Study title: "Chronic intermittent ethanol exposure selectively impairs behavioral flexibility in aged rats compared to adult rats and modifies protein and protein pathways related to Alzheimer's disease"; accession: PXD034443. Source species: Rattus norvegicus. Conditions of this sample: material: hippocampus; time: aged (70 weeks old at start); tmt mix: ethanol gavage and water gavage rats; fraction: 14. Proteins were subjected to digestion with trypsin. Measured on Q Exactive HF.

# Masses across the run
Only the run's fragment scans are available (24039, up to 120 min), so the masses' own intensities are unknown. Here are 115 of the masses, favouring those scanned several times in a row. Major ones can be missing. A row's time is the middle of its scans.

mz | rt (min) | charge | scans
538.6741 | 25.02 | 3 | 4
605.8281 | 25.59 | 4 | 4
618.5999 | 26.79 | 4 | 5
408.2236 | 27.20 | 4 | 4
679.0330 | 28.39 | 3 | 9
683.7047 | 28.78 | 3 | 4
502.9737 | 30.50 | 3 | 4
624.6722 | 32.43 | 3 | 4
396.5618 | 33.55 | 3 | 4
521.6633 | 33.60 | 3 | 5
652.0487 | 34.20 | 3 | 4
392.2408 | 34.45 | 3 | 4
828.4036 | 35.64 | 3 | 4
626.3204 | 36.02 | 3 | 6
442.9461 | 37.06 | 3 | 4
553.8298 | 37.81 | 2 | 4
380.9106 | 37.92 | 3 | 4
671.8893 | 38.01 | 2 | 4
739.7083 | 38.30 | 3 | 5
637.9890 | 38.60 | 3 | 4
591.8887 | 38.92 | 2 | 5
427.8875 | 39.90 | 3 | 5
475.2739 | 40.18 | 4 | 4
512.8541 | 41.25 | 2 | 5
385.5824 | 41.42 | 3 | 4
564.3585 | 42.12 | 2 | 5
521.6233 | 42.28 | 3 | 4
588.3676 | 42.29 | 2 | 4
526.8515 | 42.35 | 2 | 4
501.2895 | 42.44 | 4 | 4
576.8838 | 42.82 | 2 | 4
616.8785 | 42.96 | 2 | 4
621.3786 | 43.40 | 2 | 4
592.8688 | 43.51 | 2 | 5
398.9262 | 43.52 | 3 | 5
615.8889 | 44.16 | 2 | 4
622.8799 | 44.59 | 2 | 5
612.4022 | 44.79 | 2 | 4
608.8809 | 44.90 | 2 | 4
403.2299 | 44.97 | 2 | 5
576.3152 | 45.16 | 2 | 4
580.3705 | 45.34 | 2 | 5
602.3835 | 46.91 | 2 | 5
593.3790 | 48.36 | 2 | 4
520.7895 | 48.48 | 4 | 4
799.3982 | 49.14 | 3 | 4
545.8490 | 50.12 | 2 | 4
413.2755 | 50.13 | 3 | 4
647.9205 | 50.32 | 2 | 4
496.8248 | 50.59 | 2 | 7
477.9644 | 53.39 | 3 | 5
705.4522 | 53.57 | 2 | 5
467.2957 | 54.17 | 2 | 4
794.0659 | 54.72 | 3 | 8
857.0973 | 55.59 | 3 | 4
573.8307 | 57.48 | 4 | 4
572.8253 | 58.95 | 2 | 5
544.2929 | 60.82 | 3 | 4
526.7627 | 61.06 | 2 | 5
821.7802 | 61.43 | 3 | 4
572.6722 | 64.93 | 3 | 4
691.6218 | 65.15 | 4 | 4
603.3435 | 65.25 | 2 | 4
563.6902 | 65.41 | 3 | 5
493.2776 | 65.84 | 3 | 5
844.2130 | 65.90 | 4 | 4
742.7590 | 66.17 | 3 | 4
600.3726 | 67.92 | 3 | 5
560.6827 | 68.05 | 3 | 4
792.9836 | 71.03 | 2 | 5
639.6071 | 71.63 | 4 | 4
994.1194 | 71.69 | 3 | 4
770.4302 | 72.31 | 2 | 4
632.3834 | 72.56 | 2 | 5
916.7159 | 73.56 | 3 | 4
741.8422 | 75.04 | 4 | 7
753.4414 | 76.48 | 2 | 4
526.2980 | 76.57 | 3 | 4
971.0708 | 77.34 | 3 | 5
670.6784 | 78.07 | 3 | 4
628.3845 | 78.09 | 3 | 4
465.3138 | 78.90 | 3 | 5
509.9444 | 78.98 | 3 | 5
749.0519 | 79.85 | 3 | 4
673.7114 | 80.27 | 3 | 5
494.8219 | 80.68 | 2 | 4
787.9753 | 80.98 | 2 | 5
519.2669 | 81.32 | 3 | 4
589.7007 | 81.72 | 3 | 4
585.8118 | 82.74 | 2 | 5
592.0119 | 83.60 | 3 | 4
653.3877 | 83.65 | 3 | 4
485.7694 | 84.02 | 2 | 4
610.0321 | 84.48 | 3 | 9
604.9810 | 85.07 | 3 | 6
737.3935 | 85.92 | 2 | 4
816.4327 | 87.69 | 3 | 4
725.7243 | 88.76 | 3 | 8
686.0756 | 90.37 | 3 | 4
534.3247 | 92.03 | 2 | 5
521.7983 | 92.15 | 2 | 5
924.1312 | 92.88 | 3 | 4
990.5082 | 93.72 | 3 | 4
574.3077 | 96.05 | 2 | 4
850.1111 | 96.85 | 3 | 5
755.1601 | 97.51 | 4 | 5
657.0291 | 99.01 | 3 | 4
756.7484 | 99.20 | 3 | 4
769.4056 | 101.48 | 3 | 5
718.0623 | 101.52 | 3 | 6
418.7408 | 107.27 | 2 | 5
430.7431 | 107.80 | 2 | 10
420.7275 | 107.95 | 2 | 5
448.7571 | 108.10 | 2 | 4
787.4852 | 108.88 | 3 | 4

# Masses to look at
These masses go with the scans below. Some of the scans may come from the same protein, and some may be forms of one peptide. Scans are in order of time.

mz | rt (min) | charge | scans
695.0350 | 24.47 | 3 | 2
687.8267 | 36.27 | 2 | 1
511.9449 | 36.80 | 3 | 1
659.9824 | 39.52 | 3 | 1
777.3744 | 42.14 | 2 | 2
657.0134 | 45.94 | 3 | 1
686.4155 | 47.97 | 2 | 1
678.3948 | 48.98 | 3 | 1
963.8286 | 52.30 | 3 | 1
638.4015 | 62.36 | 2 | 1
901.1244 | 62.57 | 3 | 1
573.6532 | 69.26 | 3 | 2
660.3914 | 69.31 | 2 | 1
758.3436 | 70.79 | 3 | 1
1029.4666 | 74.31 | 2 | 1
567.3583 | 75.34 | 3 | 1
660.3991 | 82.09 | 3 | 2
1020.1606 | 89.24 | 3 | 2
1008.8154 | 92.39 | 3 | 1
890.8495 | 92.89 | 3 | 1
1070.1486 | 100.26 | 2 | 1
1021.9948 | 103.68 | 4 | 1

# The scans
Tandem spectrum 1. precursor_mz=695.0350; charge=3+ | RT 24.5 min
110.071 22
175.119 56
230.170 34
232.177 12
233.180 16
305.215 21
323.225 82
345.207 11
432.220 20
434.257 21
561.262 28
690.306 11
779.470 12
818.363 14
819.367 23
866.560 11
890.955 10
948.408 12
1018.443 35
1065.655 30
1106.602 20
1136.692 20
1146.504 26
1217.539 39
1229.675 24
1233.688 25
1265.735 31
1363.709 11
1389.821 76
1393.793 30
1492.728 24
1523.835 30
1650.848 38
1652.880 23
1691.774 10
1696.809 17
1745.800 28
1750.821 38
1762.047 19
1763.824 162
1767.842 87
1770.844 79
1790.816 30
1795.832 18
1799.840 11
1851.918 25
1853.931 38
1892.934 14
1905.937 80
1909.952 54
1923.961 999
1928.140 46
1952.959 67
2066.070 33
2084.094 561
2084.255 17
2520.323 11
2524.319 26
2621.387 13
Interpretation: (+304.21)-EK(+304.21)AQAEQEEQER
Chance of being right: 90%
Alternative assignments: none found
Source protein: MAP7 domain-containing protein 1 (Map7d1, A0A8I5ZM56)
Fragment matches: y1 (175.119); y10 (1217.539); y8 (1018.443); b6 (1265.735); b4 (1065.655); b7 (1393.793); y4 (561.262); y9 (1146.504); cleaved tag (305.215); b1 (434.257); b5 (1136.692); y3 (432.220); y6 (818.363); y5 (690.306); b2 (866.560)

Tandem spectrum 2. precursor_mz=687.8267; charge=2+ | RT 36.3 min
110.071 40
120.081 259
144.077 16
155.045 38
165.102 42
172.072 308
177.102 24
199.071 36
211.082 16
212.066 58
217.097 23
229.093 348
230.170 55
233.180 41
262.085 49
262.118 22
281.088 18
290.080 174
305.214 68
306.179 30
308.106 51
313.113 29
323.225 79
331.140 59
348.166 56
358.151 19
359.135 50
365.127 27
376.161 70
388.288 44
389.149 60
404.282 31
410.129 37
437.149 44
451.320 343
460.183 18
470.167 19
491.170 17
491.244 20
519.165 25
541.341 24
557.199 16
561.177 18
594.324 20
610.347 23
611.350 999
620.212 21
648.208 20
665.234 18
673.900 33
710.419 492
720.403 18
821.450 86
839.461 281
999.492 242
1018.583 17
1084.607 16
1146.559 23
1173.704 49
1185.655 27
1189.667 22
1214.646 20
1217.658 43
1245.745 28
Interpretation: NGGFC(+57.02)EVC(+57.02)K(+304.21)
Chance of being right: 99%
Alternative assignments: none found
Source protein: Prosaposin (Psap, P10960)
Fragment matches: y2 (611.350); y3 (710.419); b3 (229.093); y1 (451.320); b2 (172.072); y4 (839.461); Imm-F (120.081); y5 (999.492); internal C(+57.02)E (290.080); y4-H2O (821.450); b4 (376.161); cleaved tag (305.214); internal C(+57.02)EV (389.149); b3-NH3 (212.066); a4 (348.166); internal FC(+57.02) (308.106); b4-NH3 (359.135); internal C(+57.02)E-CO (262.085); internal FC(+57.02)E (437.149); b2-NH3 (155.045); internal GFC(+57.02) (365.127); b5-NH3 (519.165); y6 (1146.559); internal GGF (262.118); y5-H2O++ (491.244); b6-NH3 (648.208); y2-NH3 (594.324); b4-H2O (358.151); b6 (665.234); a2 (144.077); b3-H2O (211.082)

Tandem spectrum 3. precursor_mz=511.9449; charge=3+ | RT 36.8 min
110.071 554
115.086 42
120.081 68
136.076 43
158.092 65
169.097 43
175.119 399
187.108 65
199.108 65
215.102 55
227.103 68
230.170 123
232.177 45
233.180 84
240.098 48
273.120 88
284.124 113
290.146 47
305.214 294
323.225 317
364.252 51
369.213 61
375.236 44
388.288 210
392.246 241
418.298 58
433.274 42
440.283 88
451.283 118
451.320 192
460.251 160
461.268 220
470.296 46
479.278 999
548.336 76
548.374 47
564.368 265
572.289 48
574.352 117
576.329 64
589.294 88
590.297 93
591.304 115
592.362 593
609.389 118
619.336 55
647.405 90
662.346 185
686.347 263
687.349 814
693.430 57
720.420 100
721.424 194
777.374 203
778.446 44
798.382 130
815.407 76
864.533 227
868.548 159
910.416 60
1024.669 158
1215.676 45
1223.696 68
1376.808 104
Interpretation: (+304.21)-SSLQQPEGIDR
Chance of being right: 99%
Alternative assignments: none found
Source protein: Phosphodiesterase (Pde1a, A0A8I5Y792)
Fragment matches: b2 (479.278); b3 (592.362); y1 (175.119); cleaved tag (305.214); a3 (564.368); y6 (686.347); b1 (392.246); b2-H2O (461.268); y4 (460.251); a2 (451.283); b3-H2O (574.352); internal PEG (284.124); b4 (720.420); y2-NH3 (273.120); y5 (589.294); y1-NH3 (158.092); a1 (364.252); y2 (290.146)

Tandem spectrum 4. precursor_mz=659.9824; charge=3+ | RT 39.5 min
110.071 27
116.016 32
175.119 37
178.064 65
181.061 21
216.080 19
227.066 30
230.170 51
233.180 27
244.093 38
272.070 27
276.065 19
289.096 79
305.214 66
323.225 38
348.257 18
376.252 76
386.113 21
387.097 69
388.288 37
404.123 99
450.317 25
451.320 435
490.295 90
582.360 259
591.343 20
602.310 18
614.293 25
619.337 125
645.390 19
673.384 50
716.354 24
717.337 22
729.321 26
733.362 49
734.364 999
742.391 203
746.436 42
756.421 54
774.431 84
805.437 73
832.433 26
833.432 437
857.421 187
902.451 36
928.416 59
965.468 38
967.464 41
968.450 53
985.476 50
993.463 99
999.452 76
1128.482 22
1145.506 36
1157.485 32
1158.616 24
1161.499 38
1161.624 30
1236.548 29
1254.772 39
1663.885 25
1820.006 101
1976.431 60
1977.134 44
Interpretation: (+304.21)-ANEDVC(+57.02)QDC(+57.02)MK(+304.21)
Chance of being right: 99%
Alternative assignments: none found
Source protein: Prosaposin (Psap, P10960)
Fragment matches: b4 (734.364); b5 (833.432); y1 (451.320); y2 (582.360); y3 (742.391); y4 (857.421); b3 (619.337); internal C(+57.02)QD (404.123); b6 (993.463); b2 (490.295); internal C(+57.02)Q (289.096); b1 (376.252); a5 (805.437); cleaved tag (305.214); y5-NH3 (968.450); y5 (985.476); y5-H2O (967.464); a6 (965.468); internal NE (244.093); y6 (1145.506); b8 (1236.548); b4-H2O (716.354); b4-NH3 (717.337); y6-NH3 (1128.482); a3 (591.343); internal DC(+57.02) (276.065); b3-NH3 (602.310); a1 (348.257)

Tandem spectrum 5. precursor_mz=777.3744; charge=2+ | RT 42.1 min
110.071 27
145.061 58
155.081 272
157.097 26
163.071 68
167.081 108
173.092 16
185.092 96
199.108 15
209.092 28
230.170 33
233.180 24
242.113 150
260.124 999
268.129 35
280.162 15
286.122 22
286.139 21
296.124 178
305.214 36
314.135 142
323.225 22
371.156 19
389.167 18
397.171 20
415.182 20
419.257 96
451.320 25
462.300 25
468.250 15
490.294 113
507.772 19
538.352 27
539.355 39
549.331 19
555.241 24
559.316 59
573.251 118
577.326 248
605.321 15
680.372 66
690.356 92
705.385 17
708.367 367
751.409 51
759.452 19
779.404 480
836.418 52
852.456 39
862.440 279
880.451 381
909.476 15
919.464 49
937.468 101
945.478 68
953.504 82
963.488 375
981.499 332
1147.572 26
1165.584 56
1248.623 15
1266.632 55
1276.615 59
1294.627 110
Interpretation: (+304.21)-NASMATTPSEPGS
Chance of being right: 99%
Alternative assignments: none found
Source protein: 5'-deoxynucleotidase HDDC2 (Hddc2, A6JUR8)
Fragment matches: y3 (260.124); b5 (779.404); b6 (880.451); b7-H2O (963.488); b4 (708.367); b7 (981.499); b6-H2O (862.440); internal PG (155.081); b3 (577.326); internal PSE-H2O (296.124); y3-H2O (242.113); internal PSE (314.135); y6 (573.251); b2 (490.294); b10 (1294.627); internal PS-H2O (167.081); b1 (419.257); internal PS (185.092); b4-H2O (690.356); a7 (953.504); y2 (163.071); a4 (680.372); b3-H2O (559.316); b10-H2O (1276.615); y2-H2O (145.061); b9 (1165.584); a10 (1266.632); a5 (751.409); a6 (852.456); cleaved tag (305.214); internal TPS-H2O (268.129); b9-H2O (1147.572); internal PS-CO (157.097); a2 (462.300); y6-H2O (555.241); internal TPS (286.139); internal TPSE (415.182); y4-H2O (371.156); a3 (549.331); y4 (389.167); internal AT (173.092); internal TP (199.108)

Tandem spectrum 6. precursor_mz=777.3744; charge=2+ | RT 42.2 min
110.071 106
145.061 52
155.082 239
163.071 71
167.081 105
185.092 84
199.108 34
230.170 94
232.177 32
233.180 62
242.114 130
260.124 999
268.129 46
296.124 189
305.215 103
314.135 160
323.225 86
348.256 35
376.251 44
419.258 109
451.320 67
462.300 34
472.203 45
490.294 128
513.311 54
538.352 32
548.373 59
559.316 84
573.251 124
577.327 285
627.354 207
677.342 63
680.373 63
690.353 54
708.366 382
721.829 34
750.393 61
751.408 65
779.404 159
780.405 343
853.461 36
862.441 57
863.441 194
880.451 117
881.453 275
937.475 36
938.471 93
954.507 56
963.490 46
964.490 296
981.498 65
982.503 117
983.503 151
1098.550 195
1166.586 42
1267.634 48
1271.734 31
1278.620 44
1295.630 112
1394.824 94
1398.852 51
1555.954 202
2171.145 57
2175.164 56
The same precursor as scan 5 and at about the same time. Shared peaks include that scan's b3, b4, b5, b6, b7, y2, y3 and y6.
Interpretation: (+304.21)-NASMATTPSEPGS
Chance of being right: 99%
Alternative assignments: none found
Source protein: 5'-deoxynucleotidase HDDC2 (Hddc2, A6JUR8)
Fragment matches: y3 (260.124); b4 (708.366); b3 (577.327); internal PG (155.082); internal PSE-H2O (296.124); internal PSE (314.135); b5 (779.404); y3-H2O (242.114); b2 (490.294); y6 (573.251); b6 (880.451); b1 (419.258); internal PS-H2O (167.081); cleaved tag (305.215); b3-H2O (559.316); internal PS (185.092); y2 (163.071); b7 (981.498); a5 (751.408); a4 (680.373); b6-H2O (862.441); b4-H2O (690.353); y2-H2O (145.061); b7-H2O (963.490); internal TP (199.108); a2 (462.300)

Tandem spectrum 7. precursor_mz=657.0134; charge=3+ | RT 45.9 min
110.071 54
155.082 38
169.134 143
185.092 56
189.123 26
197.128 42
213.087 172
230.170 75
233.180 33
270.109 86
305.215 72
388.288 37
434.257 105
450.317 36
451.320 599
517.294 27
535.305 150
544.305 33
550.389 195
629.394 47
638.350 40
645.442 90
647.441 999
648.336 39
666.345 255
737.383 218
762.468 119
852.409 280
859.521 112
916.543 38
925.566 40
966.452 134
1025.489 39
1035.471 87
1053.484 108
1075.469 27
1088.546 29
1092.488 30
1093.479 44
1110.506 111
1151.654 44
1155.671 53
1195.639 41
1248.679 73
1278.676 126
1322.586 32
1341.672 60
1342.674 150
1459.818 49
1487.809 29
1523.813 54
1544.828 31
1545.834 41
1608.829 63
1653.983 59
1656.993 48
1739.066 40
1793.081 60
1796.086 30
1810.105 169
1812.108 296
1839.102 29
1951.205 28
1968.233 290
Interpretation: (+304.21)-ETMAN(+0.98)NSGPDPVK(+304.21)
Chance of being right: 95%
Alternative assignments: none found
Source protein: MAP7 domain-containing protein 1 (Map7d1, A0A8I5ZM56)
Fragment matches: y3 (647.441); y1 (451.320); b5 (852.409); b3 (666.345); b4 (737.383); y2 (550.389); internal PD (213.087); b2 (535.305); internal PV-CO (169.134); b6 (966.452); y4 (762.468); y5 (859.521); b8 (1110.506); b7 (1053.484); b1 (434.257); b7-H2O (1035.471); internal GPD (270.109); cleaved tag (305.215); internal PD-CO (185.092); b8-NH3 (1093.479); internal PV (197.128); a3 (638.350); a7 (1025.489); b3-H2O (648.336); y6 (916.543); internal GP (155.082); b10 (1322.586); b8-H2O (1092.488); b2-H2O (517.294)

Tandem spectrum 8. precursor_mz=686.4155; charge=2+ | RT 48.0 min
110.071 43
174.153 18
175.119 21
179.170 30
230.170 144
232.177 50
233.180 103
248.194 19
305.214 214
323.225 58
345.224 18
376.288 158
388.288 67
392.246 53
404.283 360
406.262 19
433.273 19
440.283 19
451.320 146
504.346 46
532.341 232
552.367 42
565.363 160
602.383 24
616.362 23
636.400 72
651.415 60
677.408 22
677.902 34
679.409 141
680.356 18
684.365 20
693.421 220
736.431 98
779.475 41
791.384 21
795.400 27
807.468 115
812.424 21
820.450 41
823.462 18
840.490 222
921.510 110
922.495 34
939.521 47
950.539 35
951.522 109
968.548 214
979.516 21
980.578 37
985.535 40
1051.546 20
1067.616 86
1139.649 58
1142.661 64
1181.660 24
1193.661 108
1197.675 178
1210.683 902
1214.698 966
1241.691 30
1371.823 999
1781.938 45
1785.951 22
Interpretation: (+304.21)-VQFGANK(+304.21)
Chance of being right: 99%
Alternative assignments: none found
Source protein: E2 ubiquitin-conjugating enzyme (Ube2q1, F7FI50)
Fragment matches: precursor (1371.823); b1 (404.283); b2 (532.341); y5 (840.490); y4 (693.421); cleaved tag (305.214); y6 (968.548); y2 (565.363); a1 (376.288); y1 (451.320); b3 (679.409); b5 (807.468); b6 (921.510); y6-NH3 (951.522); b4 (736.431); y3 (636.400); a3 (651.415); a2 (504.346); a5 (779.475); precursor-NH3++ (677.902); precursor-H2O++ (677.408); y5-NH3 (823.462)

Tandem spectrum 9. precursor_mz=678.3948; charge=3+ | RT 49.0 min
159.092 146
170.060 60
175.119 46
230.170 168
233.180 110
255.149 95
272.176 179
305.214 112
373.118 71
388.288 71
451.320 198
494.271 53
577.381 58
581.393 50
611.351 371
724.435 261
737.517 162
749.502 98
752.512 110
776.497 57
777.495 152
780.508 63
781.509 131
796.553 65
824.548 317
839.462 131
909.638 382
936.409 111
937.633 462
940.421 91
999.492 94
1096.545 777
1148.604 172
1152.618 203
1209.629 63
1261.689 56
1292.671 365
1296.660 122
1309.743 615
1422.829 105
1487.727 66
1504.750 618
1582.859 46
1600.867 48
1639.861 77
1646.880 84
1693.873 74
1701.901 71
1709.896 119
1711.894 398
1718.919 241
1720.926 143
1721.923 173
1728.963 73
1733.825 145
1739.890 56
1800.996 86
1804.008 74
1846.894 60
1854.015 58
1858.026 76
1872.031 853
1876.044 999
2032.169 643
Interpretation: (+304.21)-K(+304.21)SLPC(+57.02)DIC(+57.02)K(+304.21)
Chance of being right: 99%
Alternative assignments: none found
Source protein: Prosaposin (Psap, P10960)
Fragment matches: y6 (1096.545); b6 (1309.743); b3 (937.633); a3 (909.638); y2 (611.351); b2 (824.548); y3 (724.435); y1 (451.320); b1 (737.517); y4 (839.462); y8 (1296.660); cleaved tag (305.214); b7 (1422.829); y5 (999.492); internal PC(+57.02)D (373.118); a2 (796.553); y7 (1209.629); b8 (1582.859)

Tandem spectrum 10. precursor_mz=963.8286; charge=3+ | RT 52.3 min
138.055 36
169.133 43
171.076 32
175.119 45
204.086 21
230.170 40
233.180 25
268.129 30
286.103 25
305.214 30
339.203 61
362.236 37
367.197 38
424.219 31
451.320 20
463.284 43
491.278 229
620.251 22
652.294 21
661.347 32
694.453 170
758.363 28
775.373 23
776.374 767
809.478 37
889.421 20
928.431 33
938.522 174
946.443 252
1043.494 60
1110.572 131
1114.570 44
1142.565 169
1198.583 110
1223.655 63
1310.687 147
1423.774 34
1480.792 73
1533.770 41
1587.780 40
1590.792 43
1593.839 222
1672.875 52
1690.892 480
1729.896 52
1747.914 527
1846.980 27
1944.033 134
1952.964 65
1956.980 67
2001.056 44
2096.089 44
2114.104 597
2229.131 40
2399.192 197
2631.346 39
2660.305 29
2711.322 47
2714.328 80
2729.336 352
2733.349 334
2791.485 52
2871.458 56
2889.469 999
Interpretation: (+304.21)-GEP(+15.99)GDP(+15.99)GPVGPP(+15.99)GLSIGDEDSK(+304.21)R
Chance of being right: 75%
Alternative assignments: other (25%)
Source protein: Collagen type IV alpha 2 chain (Col4a2, F1M6Q3), if the peptide is right
Fragment matches: precursor (2889.469); b5 (776.374); y18 (2114.104); y14 (1747.914); y13 (1690.892); b7 (946.443); b2 (491.278); y12 (1593.839); y21 (2399.192); y5 (938.522); y3 (694.453); b9 (1142.565); y9 (1310.687); y16 (1944.033); y7 (1110.572); y11 (1480.792); y8 (1223.655); b8 (1043.494); y14-H2O (1729.896); y13-H2O (1672.875); y1 (175.119); y17 (2001.056); a9 (1114.570); y18-H2O (2096.089); a2 (463.284); y19 (2229.131); internal P(+15.99)GPV (367.197); b1 (362.236); y4 (809.478); y10 (1423.774); b7-H2O (928.431); internal P(+15.99)G (171.076); b4 (661.347); internal P(+15.99)GPVG (424.219); cleaved tag (305.214); internal P(+15.99)GP (268.129); b5-H2O (758.363); y15 (1846.980); internal P(+15.99)GD (286.103); b6 (889.421)

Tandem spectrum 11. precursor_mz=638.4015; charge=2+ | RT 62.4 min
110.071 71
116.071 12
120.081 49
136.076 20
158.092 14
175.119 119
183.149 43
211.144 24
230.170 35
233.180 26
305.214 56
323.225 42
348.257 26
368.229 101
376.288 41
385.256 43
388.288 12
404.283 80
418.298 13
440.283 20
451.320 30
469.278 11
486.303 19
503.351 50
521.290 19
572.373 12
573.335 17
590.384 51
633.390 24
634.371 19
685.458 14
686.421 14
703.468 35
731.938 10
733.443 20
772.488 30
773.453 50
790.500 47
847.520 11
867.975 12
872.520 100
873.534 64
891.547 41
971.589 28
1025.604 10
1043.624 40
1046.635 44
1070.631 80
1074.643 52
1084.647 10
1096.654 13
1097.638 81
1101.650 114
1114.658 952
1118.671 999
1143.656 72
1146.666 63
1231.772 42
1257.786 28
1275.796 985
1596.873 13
Interpretation: (+304.21)-VVSLSTPIR
Chance of being right: 99%
Alternative assignments: none found
Source protein: RCG19966 (Tspyl4, F7EPM0)
Fragment matches: precursor (1275.796); y1 (175.119); y3-NH3 (368.229); y8 (872.520); b1 (404.283); b6-H2O (873.534); cleaved tag (305.214); b3 (590.384); y7 (773.453); b2 (503.351); b5 (790.500); y3 (385.256); b6 (891.547); a1 (376.288); b4 (703.468); b5-H2O (772.488); y4 (486.303); y5 (573.335); y1-NH3 (158.092); y6 (686.421); b4-H2O (685.458); b3-H2O (572.373); y4-NH3 (469.278)

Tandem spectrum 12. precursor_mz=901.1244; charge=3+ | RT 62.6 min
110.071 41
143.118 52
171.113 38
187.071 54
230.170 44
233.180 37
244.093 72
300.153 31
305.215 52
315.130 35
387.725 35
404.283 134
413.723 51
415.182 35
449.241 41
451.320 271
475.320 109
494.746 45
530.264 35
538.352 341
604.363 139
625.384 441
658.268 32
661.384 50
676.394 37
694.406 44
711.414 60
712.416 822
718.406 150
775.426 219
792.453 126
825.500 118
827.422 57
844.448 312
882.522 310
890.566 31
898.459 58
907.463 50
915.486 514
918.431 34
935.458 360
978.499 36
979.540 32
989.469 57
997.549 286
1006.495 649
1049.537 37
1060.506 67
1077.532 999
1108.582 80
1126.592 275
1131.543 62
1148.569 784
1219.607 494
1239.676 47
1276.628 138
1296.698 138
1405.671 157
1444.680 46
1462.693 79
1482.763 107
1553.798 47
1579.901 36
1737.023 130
Interpretation: (+304.21)-VAENGC(+57.02)AAAAGEGLEDGLSSSK(+304.21)
Chance of being right: 99%
Alternative assignments: none found
Source protein: RCG19966 (Tspyl4, F7EPM0)
Fragment matches: b8 (1077.532); y4 (712.416); b9 (1148.569); b7 (1006.495); b10 (1219.607); y3 (625.384); b6 (935.458); y2 (538.352); y6 (882.522); y7 (997.549); y8 (1126.592); y1 (451.320); b5 (775.426); b12 (1405.671); b4 (718.406); b3 (604.363); y10 (1296.698); b11 (1276.628); b1 (404.283); y5 (825.500); b2 (475.320); y12 (1482.763); y8-H2O (1108.582); b13 (1462.693); internal EN (244.093); b8-NH3 (1060.506); b9-NH3 (1131.543); b7-NH3 (989.469); internal GE (187.071); cleaved tag (305.215); internal GL-CO (143.118); a6 (907.463); y9 (1239.676); y13 (1553.798); b13-H2O (1444.680); y4-H2O (694.406); internal GL (171.113); a8 (1049.537); a7 (978.499); internal AEN (315.130); internal GLED (415.182); b6-NH3 (918.431); y7-H2O (979.540); internal EGL (300.153)

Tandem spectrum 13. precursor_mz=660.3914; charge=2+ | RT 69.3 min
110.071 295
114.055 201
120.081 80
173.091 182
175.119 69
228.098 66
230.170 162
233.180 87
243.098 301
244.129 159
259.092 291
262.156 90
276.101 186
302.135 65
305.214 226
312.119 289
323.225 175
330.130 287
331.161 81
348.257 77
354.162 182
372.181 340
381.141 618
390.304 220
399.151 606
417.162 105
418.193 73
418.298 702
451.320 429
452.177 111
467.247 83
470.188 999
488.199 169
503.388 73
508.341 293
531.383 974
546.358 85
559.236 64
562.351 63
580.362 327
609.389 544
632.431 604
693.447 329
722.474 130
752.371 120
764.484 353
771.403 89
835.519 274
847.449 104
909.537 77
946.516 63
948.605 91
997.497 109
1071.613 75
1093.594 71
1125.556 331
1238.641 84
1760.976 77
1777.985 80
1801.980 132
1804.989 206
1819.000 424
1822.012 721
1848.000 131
Interpretation: EEILAALEK(+304.21)
Chance of being right: 99%
Alternative assignments: none found
Source protein: Prosaposin (Psap, P10960)
Fragment matches: y1 (451.320); y4 (764.484); y3 (693.447); y2 (580.362); b2 (259.092); y5 (835.519); cleaved tag (305.214); b3-H2O (354.162); y6 (948.605); b4-H2O (467.247); y2-H2O (562.351)

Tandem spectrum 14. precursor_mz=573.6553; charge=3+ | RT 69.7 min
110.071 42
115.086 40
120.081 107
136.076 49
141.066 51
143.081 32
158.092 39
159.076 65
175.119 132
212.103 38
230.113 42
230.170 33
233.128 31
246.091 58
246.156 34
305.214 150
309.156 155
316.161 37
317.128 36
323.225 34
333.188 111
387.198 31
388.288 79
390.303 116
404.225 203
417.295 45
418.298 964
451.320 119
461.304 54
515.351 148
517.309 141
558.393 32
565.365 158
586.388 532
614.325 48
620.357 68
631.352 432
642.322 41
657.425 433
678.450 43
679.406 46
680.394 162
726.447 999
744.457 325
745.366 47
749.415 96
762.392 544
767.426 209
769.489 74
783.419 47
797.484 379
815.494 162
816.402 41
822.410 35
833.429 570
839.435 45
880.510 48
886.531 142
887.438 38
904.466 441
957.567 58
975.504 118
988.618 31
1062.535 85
Interpretation: (+304.21)-IPAASAAAMNLASAR
Chance of being right: 99%
Alternative assignments: none found
Source protein: Serine/arginine repetitive matrix 2 (Srrm2, A0A8I6A2Y2)
Fragment matches: b5-H2O (726.447); b1 (418.298); y8 (833.429); y7 (762.392); b3 (586.388); y9 (904.466); b4 (657.425); y6 (631.352); b6-H2O (797.484); b5 (744.457); y4 (404.225); b6 (815.494); cleaved tag (305.214); b2 (515.351); b7 (886.531); y5 (517.309); y1 (175.119); y10 (975.504); a1 (390.303); y3 (333.188); y11 (1062.535); internal AS (159.076); b8 (957.567); internal MN (246.091); internal AS-H2O (141.066); y6-NH3 (614.325); y7-NH3 (745.366); internal AAS (230.113); y8-NH3 (816.402); internal AA-CO (115.086); y1-NH3 (158.092); y9-NH3 (887.438); internal AAS-H2O (212.103); y3-NH3 (316.161); internal AMN (317.128); y2 (246.156); internal AA (143.081); a3 (558.393); y4-NH3 (387.198)

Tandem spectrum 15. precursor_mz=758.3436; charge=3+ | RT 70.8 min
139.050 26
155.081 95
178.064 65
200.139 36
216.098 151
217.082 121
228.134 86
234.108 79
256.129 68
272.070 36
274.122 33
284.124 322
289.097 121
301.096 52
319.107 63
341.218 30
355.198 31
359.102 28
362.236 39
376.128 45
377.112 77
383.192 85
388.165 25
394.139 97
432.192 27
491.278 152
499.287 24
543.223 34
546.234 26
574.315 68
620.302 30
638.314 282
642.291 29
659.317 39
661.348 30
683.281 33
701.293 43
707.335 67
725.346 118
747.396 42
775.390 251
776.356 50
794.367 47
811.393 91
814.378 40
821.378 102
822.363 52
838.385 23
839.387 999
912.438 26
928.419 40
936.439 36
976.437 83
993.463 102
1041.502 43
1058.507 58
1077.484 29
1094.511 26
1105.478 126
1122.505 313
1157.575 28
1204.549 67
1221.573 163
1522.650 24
Interpretation: (+304.21)-GEM(+15.99)SNPGEVC(+57.02)SALNLC(+57.02)QS
Chance of being right: 99%
Alternative assignments: none found
Source protein: Prosaposin (Psap, P10960)
Fragment matches: b5 (839.387); internal PGE (284.124); b8 (1122.505); b3 (638.314); b5-CH4SO (775.390); b9 (1221.573); b2 (491.278); y2-H2O (216.098); b8-NH3 (1105.478); internal C(+57.02)Q (289.097); y2-NH3 (217.082); b4 (725.346); b7 (993.463); b5-H2O (821.378); y3 (394.139); internal PG (155.081); a5 (811.393); internal LN (228.134); internal PGEV (383.192); b7-NH3 (976.437); y2 (234.108); y3-NH3 (377.112); b3-CH4SO (574.315); b9-NH3 (1204.549); b4-H2O (707.335); internal C(+57.02)SA (319.107); b8-CH4SO (1058.507); internal C(+57.02)SA-H2O (301.096); b5-NH3 (822.363); y3-H2O (376.128); b1 (362.236); b6 (936.439); internal LN-CO (200.139); internal PGEVC(+57.02) (543.223); internal LC(+57.02) (274.122); b3-H2O (620.302); internal LNL (341.218); b4-CH4SO (661.348); b9-CH4SO (1157.575); internal C(+57.02)SAL (432.192); a8 (1094.511); internal NLC(+57.02) (388.165); b12-NH3 (1522.650)

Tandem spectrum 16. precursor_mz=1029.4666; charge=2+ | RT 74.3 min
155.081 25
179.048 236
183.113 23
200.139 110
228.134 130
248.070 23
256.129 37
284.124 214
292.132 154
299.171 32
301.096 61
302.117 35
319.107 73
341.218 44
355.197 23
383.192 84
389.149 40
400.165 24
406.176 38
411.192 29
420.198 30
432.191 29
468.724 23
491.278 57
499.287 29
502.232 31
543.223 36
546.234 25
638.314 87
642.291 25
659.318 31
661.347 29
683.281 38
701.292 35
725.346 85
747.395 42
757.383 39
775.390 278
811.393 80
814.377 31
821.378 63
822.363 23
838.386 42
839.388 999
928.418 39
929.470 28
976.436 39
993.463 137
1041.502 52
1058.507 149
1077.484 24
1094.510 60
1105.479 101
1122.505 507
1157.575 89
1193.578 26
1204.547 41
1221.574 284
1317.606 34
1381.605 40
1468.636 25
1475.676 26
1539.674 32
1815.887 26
Compared with scan 15, the neutral mass is about 215.09 Da lighter. Recurring here: that scan's b2, b3, b4, b5, b7, b8 and b9. Shifted by that mass: that scan's y3 to 179.048 (y1 here).
Interpretation: (+304.21)-GEM(+15.99)SNPGEVC(+57.02)SALNLC(+57.02)
Chance of being right: 99%
Alternative assignments: none found
Source protein: Prosaposin (Psap, P10960)
Fragment matches: b5 (839.388); b8 (1122.505); b9 (1221.574); b5-CH4SO (775.390); y1 (179.048); internal PGE (284.124); y2 (292.132); b8-CH4SO (1058.507); b7 (993.463); internal LN (228.134); internal LN-CO (200.139); b8-NH3 (1105.479); b9-CH4SO (1157.575); b3 (638.314); b4 (725.346); internal PGEV (383.192); a5 (811.393); internal C(+57.02)SA (319.107); b5-H2O (821.378); internal C(+57.02)SA-H2O (301.096); a8 (1094.510); b2 (491.278); internal LNL (341.218); b9-NH3 (1204.547); y3-NH3 (389.149); b10 (1381.605); b7-NH3 (976.436); y3 (406.176); internal PGEVC(+57.02) (543.223); b10-CH4SO (1317.606); internal ALN (299.171); b12 (1539.674); y4-NH3 (502.232); y6-H2O (659.318); internal C(+57.02)SAL (432.191); b4-CH4SO (661.347); b7-CH4SO (929.470); b15-CH4SO (1815.887); a9 (1193.578); b12-CH4SO (1475.676); internal PG (155.081); b11 (1468.636); internal C(+57.02)S (248.070); b5-NH3 (822.363)

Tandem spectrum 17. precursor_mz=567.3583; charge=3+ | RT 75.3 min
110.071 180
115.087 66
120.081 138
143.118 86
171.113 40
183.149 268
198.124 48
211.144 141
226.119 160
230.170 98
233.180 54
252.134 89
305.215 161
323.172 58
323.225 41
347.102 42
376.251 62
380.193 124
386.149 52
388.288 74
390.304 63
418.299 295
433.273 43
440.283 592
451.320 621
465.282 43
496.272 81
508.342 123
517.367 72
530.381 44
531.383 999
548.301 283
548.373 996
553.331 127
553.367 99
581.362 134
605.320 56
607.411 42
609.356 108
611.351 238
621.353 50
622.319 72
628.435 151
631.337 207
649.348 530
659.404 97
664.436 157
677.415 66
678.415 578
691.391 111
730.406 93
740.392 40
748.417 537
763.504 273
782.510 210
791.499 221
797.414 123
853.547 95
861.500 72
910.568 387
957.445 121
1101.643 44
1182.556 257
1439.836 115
Interpretation: (+304.21)-LLPPGAGLEPK(+304.21)
Chance of being right: 99%
Alternative assignments: none found
Source protein: Anion exchange protein 2 (Slc4a2, P23347)
Fragment matches: b2 (531.383); y2 (548.373); y1 (451.320); b7 (910.568); b1 (418.299); b5 (782.510); cleaved tag (305.215); internal PGA (226.119); b3 (628.435); internal PPGAG (380.193); y3-H2O (659.404); b6 (853.547); internal PPG (252.134); y3 (677.415); a1 (390.304); internal PPGA (323.172)

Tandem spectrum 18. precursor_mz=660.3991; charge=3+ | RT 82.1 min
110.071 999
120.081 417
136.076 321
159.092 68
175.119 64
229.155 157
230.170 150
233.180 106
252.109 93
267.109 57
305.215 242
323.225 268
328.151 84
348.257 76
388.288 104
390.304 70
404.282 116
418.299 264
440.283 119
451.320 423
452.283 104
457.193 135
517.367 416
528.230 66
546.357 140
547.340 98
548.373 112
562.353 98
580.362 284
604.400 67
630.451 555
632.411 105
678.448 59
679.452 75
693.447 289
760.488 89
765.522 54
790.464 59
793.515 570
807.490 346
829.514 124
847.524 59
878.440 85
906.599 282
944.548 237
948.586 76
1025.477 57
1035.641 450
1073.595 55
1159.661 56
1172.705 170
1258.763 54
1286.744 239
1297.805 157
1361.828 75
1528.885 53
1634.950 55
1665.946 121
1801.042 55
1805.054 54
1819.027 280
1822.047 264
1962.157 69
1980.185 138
Interpretation: (+304.21)-LVIYLEHNLEK(+304.21)
Chance of being right: 99%
Alternative assignments: none found
Source protein: Prosaposin (Psap, P10960)
Fragment matches: Imm-H (110.071); b4 (793.515); b3 (630.451); b6 (1035.641); y1 (451.320); b2 (517.367); y4 (807.490); Imm-Y (136.076); y3 (693.447); y2 (580.362); b5 (906.599); b1 (418.299); cleaved tag (305.215); b8 (1286.744); y5 (944.548); b7 (1172.705); y2-H2O (562.353); internal HN (252.109); a1 (390.304); y4-NH3 (790.464); internal EH (267.109); y6 (1073.595); a4 (765.522)

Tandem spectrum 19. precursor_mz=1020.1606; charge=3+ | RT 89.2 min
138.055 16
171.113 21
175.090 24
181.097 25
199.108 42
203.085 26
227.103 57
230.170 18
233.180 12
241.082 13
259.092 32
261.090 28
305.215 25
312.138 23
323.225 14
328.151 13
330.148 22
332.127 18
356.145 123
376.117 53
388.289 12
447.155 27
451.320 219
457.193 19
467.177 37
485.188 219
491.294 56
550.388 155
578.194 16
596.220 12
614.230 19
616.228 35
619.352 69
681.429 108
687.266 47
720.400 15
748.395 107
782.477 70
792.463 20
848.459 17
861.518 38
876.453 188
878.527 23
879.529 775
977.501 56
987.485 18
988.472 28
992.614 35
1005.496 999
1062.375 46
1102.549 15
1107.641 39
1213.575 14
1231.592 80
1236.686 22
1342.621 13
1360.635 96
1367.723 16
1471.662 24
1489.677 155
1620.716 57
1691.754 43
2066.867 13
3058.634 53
Interpretation: (+304.21)-WQEQEPEEEMAMEDIPTMVK(+304.21)
Chance of being right: 99%
Alternative assignments: none found
Source protein: Urea transporter 1 (Slc14a1, A0A8I5ZWN6)
Fragment matches: b5 (1005.496); y5 (879.529); y1 (451.320); internal EPEE (485.188); b4 (876.453); y2 (550.388); b9 (1489.677); internal EPE (356.145); y3 (681.429); b3 (748.395); b8 (1360.635); b7 (1231.592); y4 (782.477); b2 (619.352); internal EP (227.103); b10 (1620.716); b1 (491.294); a5 (977.501); internal MED (376.117); internal PEEEMA (687.266); b11 (1691.754); internal PT (199.108); y7 (1107.641); y5-H2O (861.518); y6 (992.614); internal PEEEM (616.228); internal EE (259.092); b5-NH3 (988.472); internal EM (261.090); internal AMED (447.155); internal MA (203.085); cleaved tag (305.215); internal PT-H2O (181.097); b9-H2O (1471.662); internal MA-CO (175.090); internal PTM-H2O (312.138); y8 (1236.686); internal PTM (330.148); internal PT-CO (171.113); b5-H2O (987.485); internal EMA (332.127); a4 (848.459); y9 (1367.723); b6 (1102.549); a3 (720.400); b7-H2O (1213.575); b14 (2066.867); internal EE-H2O (241.082); b8-H2O (1342.621)

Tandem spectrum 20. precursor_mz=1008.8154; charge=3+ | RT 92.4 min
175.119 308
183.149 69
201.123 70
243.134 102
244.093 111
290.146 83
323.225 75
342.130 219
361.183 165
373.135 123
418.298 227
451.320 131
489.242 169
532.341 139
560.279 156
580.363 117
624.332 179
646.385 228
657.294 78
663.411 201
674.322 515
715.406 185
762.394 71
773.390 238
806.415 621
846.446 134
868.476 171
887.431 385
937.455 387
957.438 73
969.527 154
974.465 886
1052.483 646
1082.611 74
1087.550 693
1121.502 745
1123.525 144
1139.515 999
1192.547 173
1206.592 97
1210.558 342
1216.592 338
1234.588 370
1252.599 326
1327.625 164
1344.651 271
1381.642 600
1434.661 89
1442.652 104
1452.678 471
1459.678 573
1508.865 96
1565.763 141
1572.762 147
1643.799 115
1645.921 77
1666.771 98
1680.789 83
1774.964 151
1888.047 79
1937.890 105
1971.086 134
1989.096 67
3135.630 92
Interpretation: (+304.21)-INNC(+57.02)MDSLEAIDQELSNVNAQADR
Chance of being right: 99%
Alternative assignments: none found
Source protein: RCG19966 (Tspyl4, F7EPM0)
Fragment matches: b7 (1139.515); y9 (974.465); b7-H2O (1121.502); y10 (1087.550); b6 (1052.483); b4 (806.415); b9 (1381.642); y13 (1459.678); y6 (674.322); b10 (1452.678); b5 (937.455); y8 (887.431); b8-H2O (1234.588); y11 (1216.592); b8 (1252.599); y1 (175.119); y12 (1344.651); y7 (773.390); b3 (646.385); b1 (418.298); y4 (489.242); y3 (361.183); y12-NH3 (1327.625); y5 (560.279); y14 (1572.762); b11 (1565.763); b2 (532.341); internal DQE (373.135); y15 (1643.799); internal DQ (244.093); b14 (1937.890); y13-NH3 (1442.652); internal LE (243.134); b10-H2O (1434.661); b12 (1680.789); y2 (290.146); y6-NH3 (657.294); y9-NH3 (957.438); internal SL (201.123)

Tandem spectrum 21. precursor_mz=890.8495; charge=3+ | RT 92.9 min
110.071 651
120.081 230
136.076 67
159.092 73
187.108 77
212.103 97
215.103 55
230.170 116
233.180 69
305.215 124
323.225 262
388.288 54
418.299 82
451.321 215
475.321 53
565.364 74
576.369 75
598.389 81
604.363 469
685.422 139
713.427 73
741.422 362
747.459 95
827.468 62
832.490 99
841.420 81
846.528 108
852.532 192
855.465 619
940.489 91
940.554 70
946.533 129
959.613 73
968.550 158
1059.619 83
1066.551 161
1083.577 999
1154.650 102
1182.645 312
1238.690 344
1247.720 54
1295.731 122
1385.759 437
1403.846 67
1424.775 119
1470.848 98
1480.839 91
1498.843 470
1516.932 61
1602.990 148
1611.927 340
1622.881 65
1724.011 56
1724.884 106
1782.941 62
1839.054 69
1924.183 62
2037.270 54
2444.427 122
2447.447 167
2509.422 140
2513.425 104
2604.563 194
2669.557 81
Interpretation: (+304.21)-EK(+304.21)EGADFILLNFSFK(+304.21)
Chance of being right: 99%
Alternative assignments: none found
Source protein: E2 ubiquitin-conjugating enzyme (Ube2q1, F7FI50)
Fragment matches: b8 (1498.843); b7 (1385.759); b6 (1238.690); b9 (1611.927); Imm-F (120.081); y1 (451.321); y3 (685.422); y5 (946.533); cleaved tag (305.215); y4 (832.490); a8 (1470.848); b8-H2O (1480.839); y6 (1059.619); y2 (598.389); b11 (1839.054)

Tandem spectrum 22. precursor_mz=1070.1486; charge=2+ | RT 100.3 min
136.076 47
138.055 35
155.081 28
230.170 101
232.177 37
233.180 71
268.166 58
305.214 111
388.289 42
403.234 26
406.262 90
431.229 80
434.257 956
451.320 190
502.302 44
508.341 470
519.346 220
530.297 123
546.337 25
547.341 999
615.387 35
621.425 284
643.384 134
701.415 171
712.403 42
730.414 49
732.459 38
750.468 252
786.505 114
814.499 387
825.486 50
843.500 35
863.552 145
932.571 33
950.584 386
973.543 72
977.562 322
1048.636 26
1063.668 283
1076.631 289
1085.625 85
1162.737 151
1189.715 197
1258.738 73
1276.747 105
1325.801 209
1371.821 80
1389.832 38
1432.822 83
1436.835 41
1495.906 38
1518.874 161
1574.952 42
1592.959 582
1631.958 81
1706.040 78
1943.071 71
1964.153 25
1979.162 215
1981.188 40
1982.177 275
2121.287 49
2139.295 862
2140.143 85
Interpretation: (+304.21)-EIPGIYVLSLEIGK(+304.21)
Chance of being right: 99%
Alternative assignments: none found
Source protein: Palmitoyl-protein thioesterase 1 (Ppt1, P45479)
Fragment matches: b2 (547.341); b1 (434.257); precursor (2139.295); y12 (1592.959); y2 (508.341); b5 (814.499); y6 (950.584); b6 (977.562); b7 (1076.631); y3 (621.425); y7 (1063.668); y4 (750.468); a2 (519.346); y9 (1325.801); b8 (1189.715); y1 (451.320); b4 (701.415); b11 (1518.874); y8 (1162.737); y5 (863.552); internal PGIYVL (643.384); internal PGIYV (530.297); a5 (786.505); cleaved tag (305.214); b9 (1276.747); a1 (406.262); b12 (1631.958); b10-H2O (1371.821); internal PGIY (431.229); y13 (1706.040); b9-H2O (1258.738); internal IPG (268.166); Imm-Y (136.076); y12-H2O (1574.952); y4-H2O (732.459); b10 (1389.832); y11 (1495.906); y6-H2O (932.571); internal PG (155.081); a7 (1048.636)

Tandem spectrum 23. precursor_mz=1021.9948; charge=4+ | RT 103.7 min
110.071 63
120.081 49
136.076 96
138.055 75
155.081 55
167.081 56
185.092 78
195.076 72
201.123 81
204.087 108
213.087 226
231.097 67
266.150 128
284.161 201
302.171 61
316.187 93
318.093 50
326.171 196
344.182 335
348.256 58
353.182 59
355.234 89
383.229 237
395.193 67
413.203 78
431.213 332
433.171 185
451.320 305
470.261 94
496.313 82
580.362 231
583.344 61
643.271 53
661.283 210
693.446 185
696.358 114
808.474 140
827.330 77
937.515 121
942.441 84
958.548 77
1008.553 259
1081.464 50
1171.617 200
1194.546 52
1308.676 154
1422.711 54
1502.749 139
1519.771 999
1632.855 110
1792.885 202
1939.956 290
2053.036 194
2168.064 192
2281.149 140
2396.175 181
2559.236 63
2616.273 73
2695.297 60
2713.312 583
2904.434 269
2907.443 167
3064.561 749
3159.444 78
Interpretation: (+42.01)-STLSPSVVISDDEPGYDLDLFC(+57.02)IPNHYAEDLEK(+304.21)
Chance of being right: 99%
Alternative assignments: none found
Source protein: Hypoxanthine-guanine phosphoribosyltransferase (Hprt1, P27605)
Fragment matches: y10 (1519.771); y20 (2713.312); b3 (344.182); b4 (431.213); y1 (451.320); y13 (1939.956); y6 (1008.553); internal PSVV (383.229); y2 (580.362); b2-H2O (213.087); internal PGYDLD (661.283); y12 (1792.885); internal PSV (284.161); y7 (1171.617); b3-H2O (326.171); y14 (2053.036); y15 (2168.064); y3 (693.446); internal PGYD (433.171); y17 (2396.175); y8 (1308.676); y16 (2281.149); y4 (808.474); y10-NH3 (1502.749); internal PSV-H2O (266.150); y5 (937.515); b7-H2O (696.358); y11 (1632.855); Imm-Y (136.076); a3 (316.187); internal PSVVI (496.313); internal LS (201.123); b4-H2O (413.203); internal SP (185.092); y24 (3159.444); y19 (2616.273); b2 (231.097); Imm-H (110.071); y18 (2559.236); internal PSVVIS (583.344); internal TLS (302.171); y20-H2O (2695.297); internal SP-H2O (167.081); internal PG (155.081); y9 (1422.711); internal SDD (318.093); Imm-F (120.081)

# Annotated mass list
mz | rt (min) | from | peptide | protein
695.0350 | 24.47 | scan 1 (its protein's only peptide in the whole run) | (+304.21)-EK(+304.21)AQAEQEEQER | Map7d1 (rests on one peptide)
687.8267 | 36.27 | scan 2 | NGGFC(+57.02)EVC(+57.02)K(+304.21) | Psap
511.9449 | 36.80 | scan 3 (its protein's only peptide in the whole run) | (+304.21)-SSLQQPEGIDR | Pde1a (rests on one peptide)
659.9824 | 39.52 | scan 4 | (+304.21)-ANEDVC(+57.02)QDC(+57.02)MK(+304.21) | Psap
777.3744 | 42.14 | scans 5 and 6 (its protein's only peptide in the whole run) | (+304.21)-NASMATTPSEPGS | Hddc2 (rests on one peptide)
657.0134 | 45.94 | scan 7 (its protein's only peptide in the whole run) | (+304.21)-ETMAN(+0.98)NSGPDPVK(+304.21) | Map7d1 (rests on one peptide)
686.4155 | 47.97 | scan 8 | (+304.21)-VQFGANK(+304.21) | Ube2q1
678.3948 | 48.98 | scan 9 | (+304.21)-K(+304.21)SLPC(+57.02)DIC(+57.02)K(+304.21) | Psap
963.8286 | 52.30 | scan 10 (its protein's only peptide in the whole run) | (+304.21)-GEP(+15.99)GDP(+15.99)GPVGPP(+15.99)GLSIGDEDSK(+304.21)R (uncertain) | Col4a2, if the peptide is right (rests on one peptide)
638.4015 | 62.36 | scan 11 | (+304.21)-VVSLSTPIR | Tspyl4
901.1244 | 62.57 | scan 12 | (+304.21)-VAENGC(+57.02)AAAAGEGLEDGLSSSK(+304.21) | Tspyl4
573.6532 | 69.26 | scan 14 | (+304.21)-IPAASAAAMNLASAR | Srrm2
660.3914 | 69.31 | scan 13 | EEILAALEK(+304.21) | Psap
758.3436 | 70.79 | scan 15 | (+304.21)-GEM(+15.99)SNPGEVC(+57.02)SALNLC(+57.02)QS | Psap
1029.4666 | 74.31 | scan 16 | (+304.21)-GEM(+15.99)SNPGEVC(+57.02)SALNLC(+57.02) | Psap
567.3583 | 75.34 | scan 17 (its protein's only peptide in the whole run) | (+304.21)-LLPPGAGLEPK(+304.21) | Slc4a2 (rests on one peptide)
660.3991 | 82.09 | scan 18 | (+304.21)-LVIYLEHNLEK(+304.21) | Psap
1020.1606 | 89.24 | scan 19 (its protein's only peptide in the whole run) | (+304.21)-WQEQEPEEEMAMEDIPTMVK(+304.21) | Slc14a1 (rests on one peptide)
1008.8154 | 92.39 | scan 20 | (+304.21)-INNC(+57.02)MDSLEAIDQELSNVNAQADR | Tspyl4
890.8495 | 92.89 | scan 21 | (+304.21)-EK(+304.21)EGADFILLNFSFK(+304.21) | Ube2q1
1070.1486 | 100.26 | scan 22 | (+304.21)-EIPGIYVLSLEIGK(+304.21) | Ppt1
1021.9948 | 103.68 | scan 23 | (+42.01)-STLSPSVVISDDEPGYDLDLFC(+57.02)IPNHYAEDLEK(+304.21) | Hprt1

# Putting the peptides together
- Scans 1 and 7: 2 peptides of MAP7 domain-containing protein 1 (Map7d1, A0A8I5ZM56). These scans cover residues 669-680 and 743-755 of its 849 residues.
- Scans 2, 4, 9, 13, 15, 16 and 18: 7 peptides of Prosaposin (Psap, P10960). These scans cover residues 59-67, 123-140, 192-202, 435-443, 445-455 and 460-468 of its 554 residues.
- Scans 8 and 21: 2 peptides of E2 ubiquitin-conjugating enzyme (Ube2q1, F7FI50). These scans cover residues 308-322 and 384-390 of its 422 residues.
- Scans 11, 12 and 20: 3 peptides of RCG19966 (Tspyl4, F7EPM0). These scans cover residues 70-91, 193-216 and 316-324 of its 407 residues.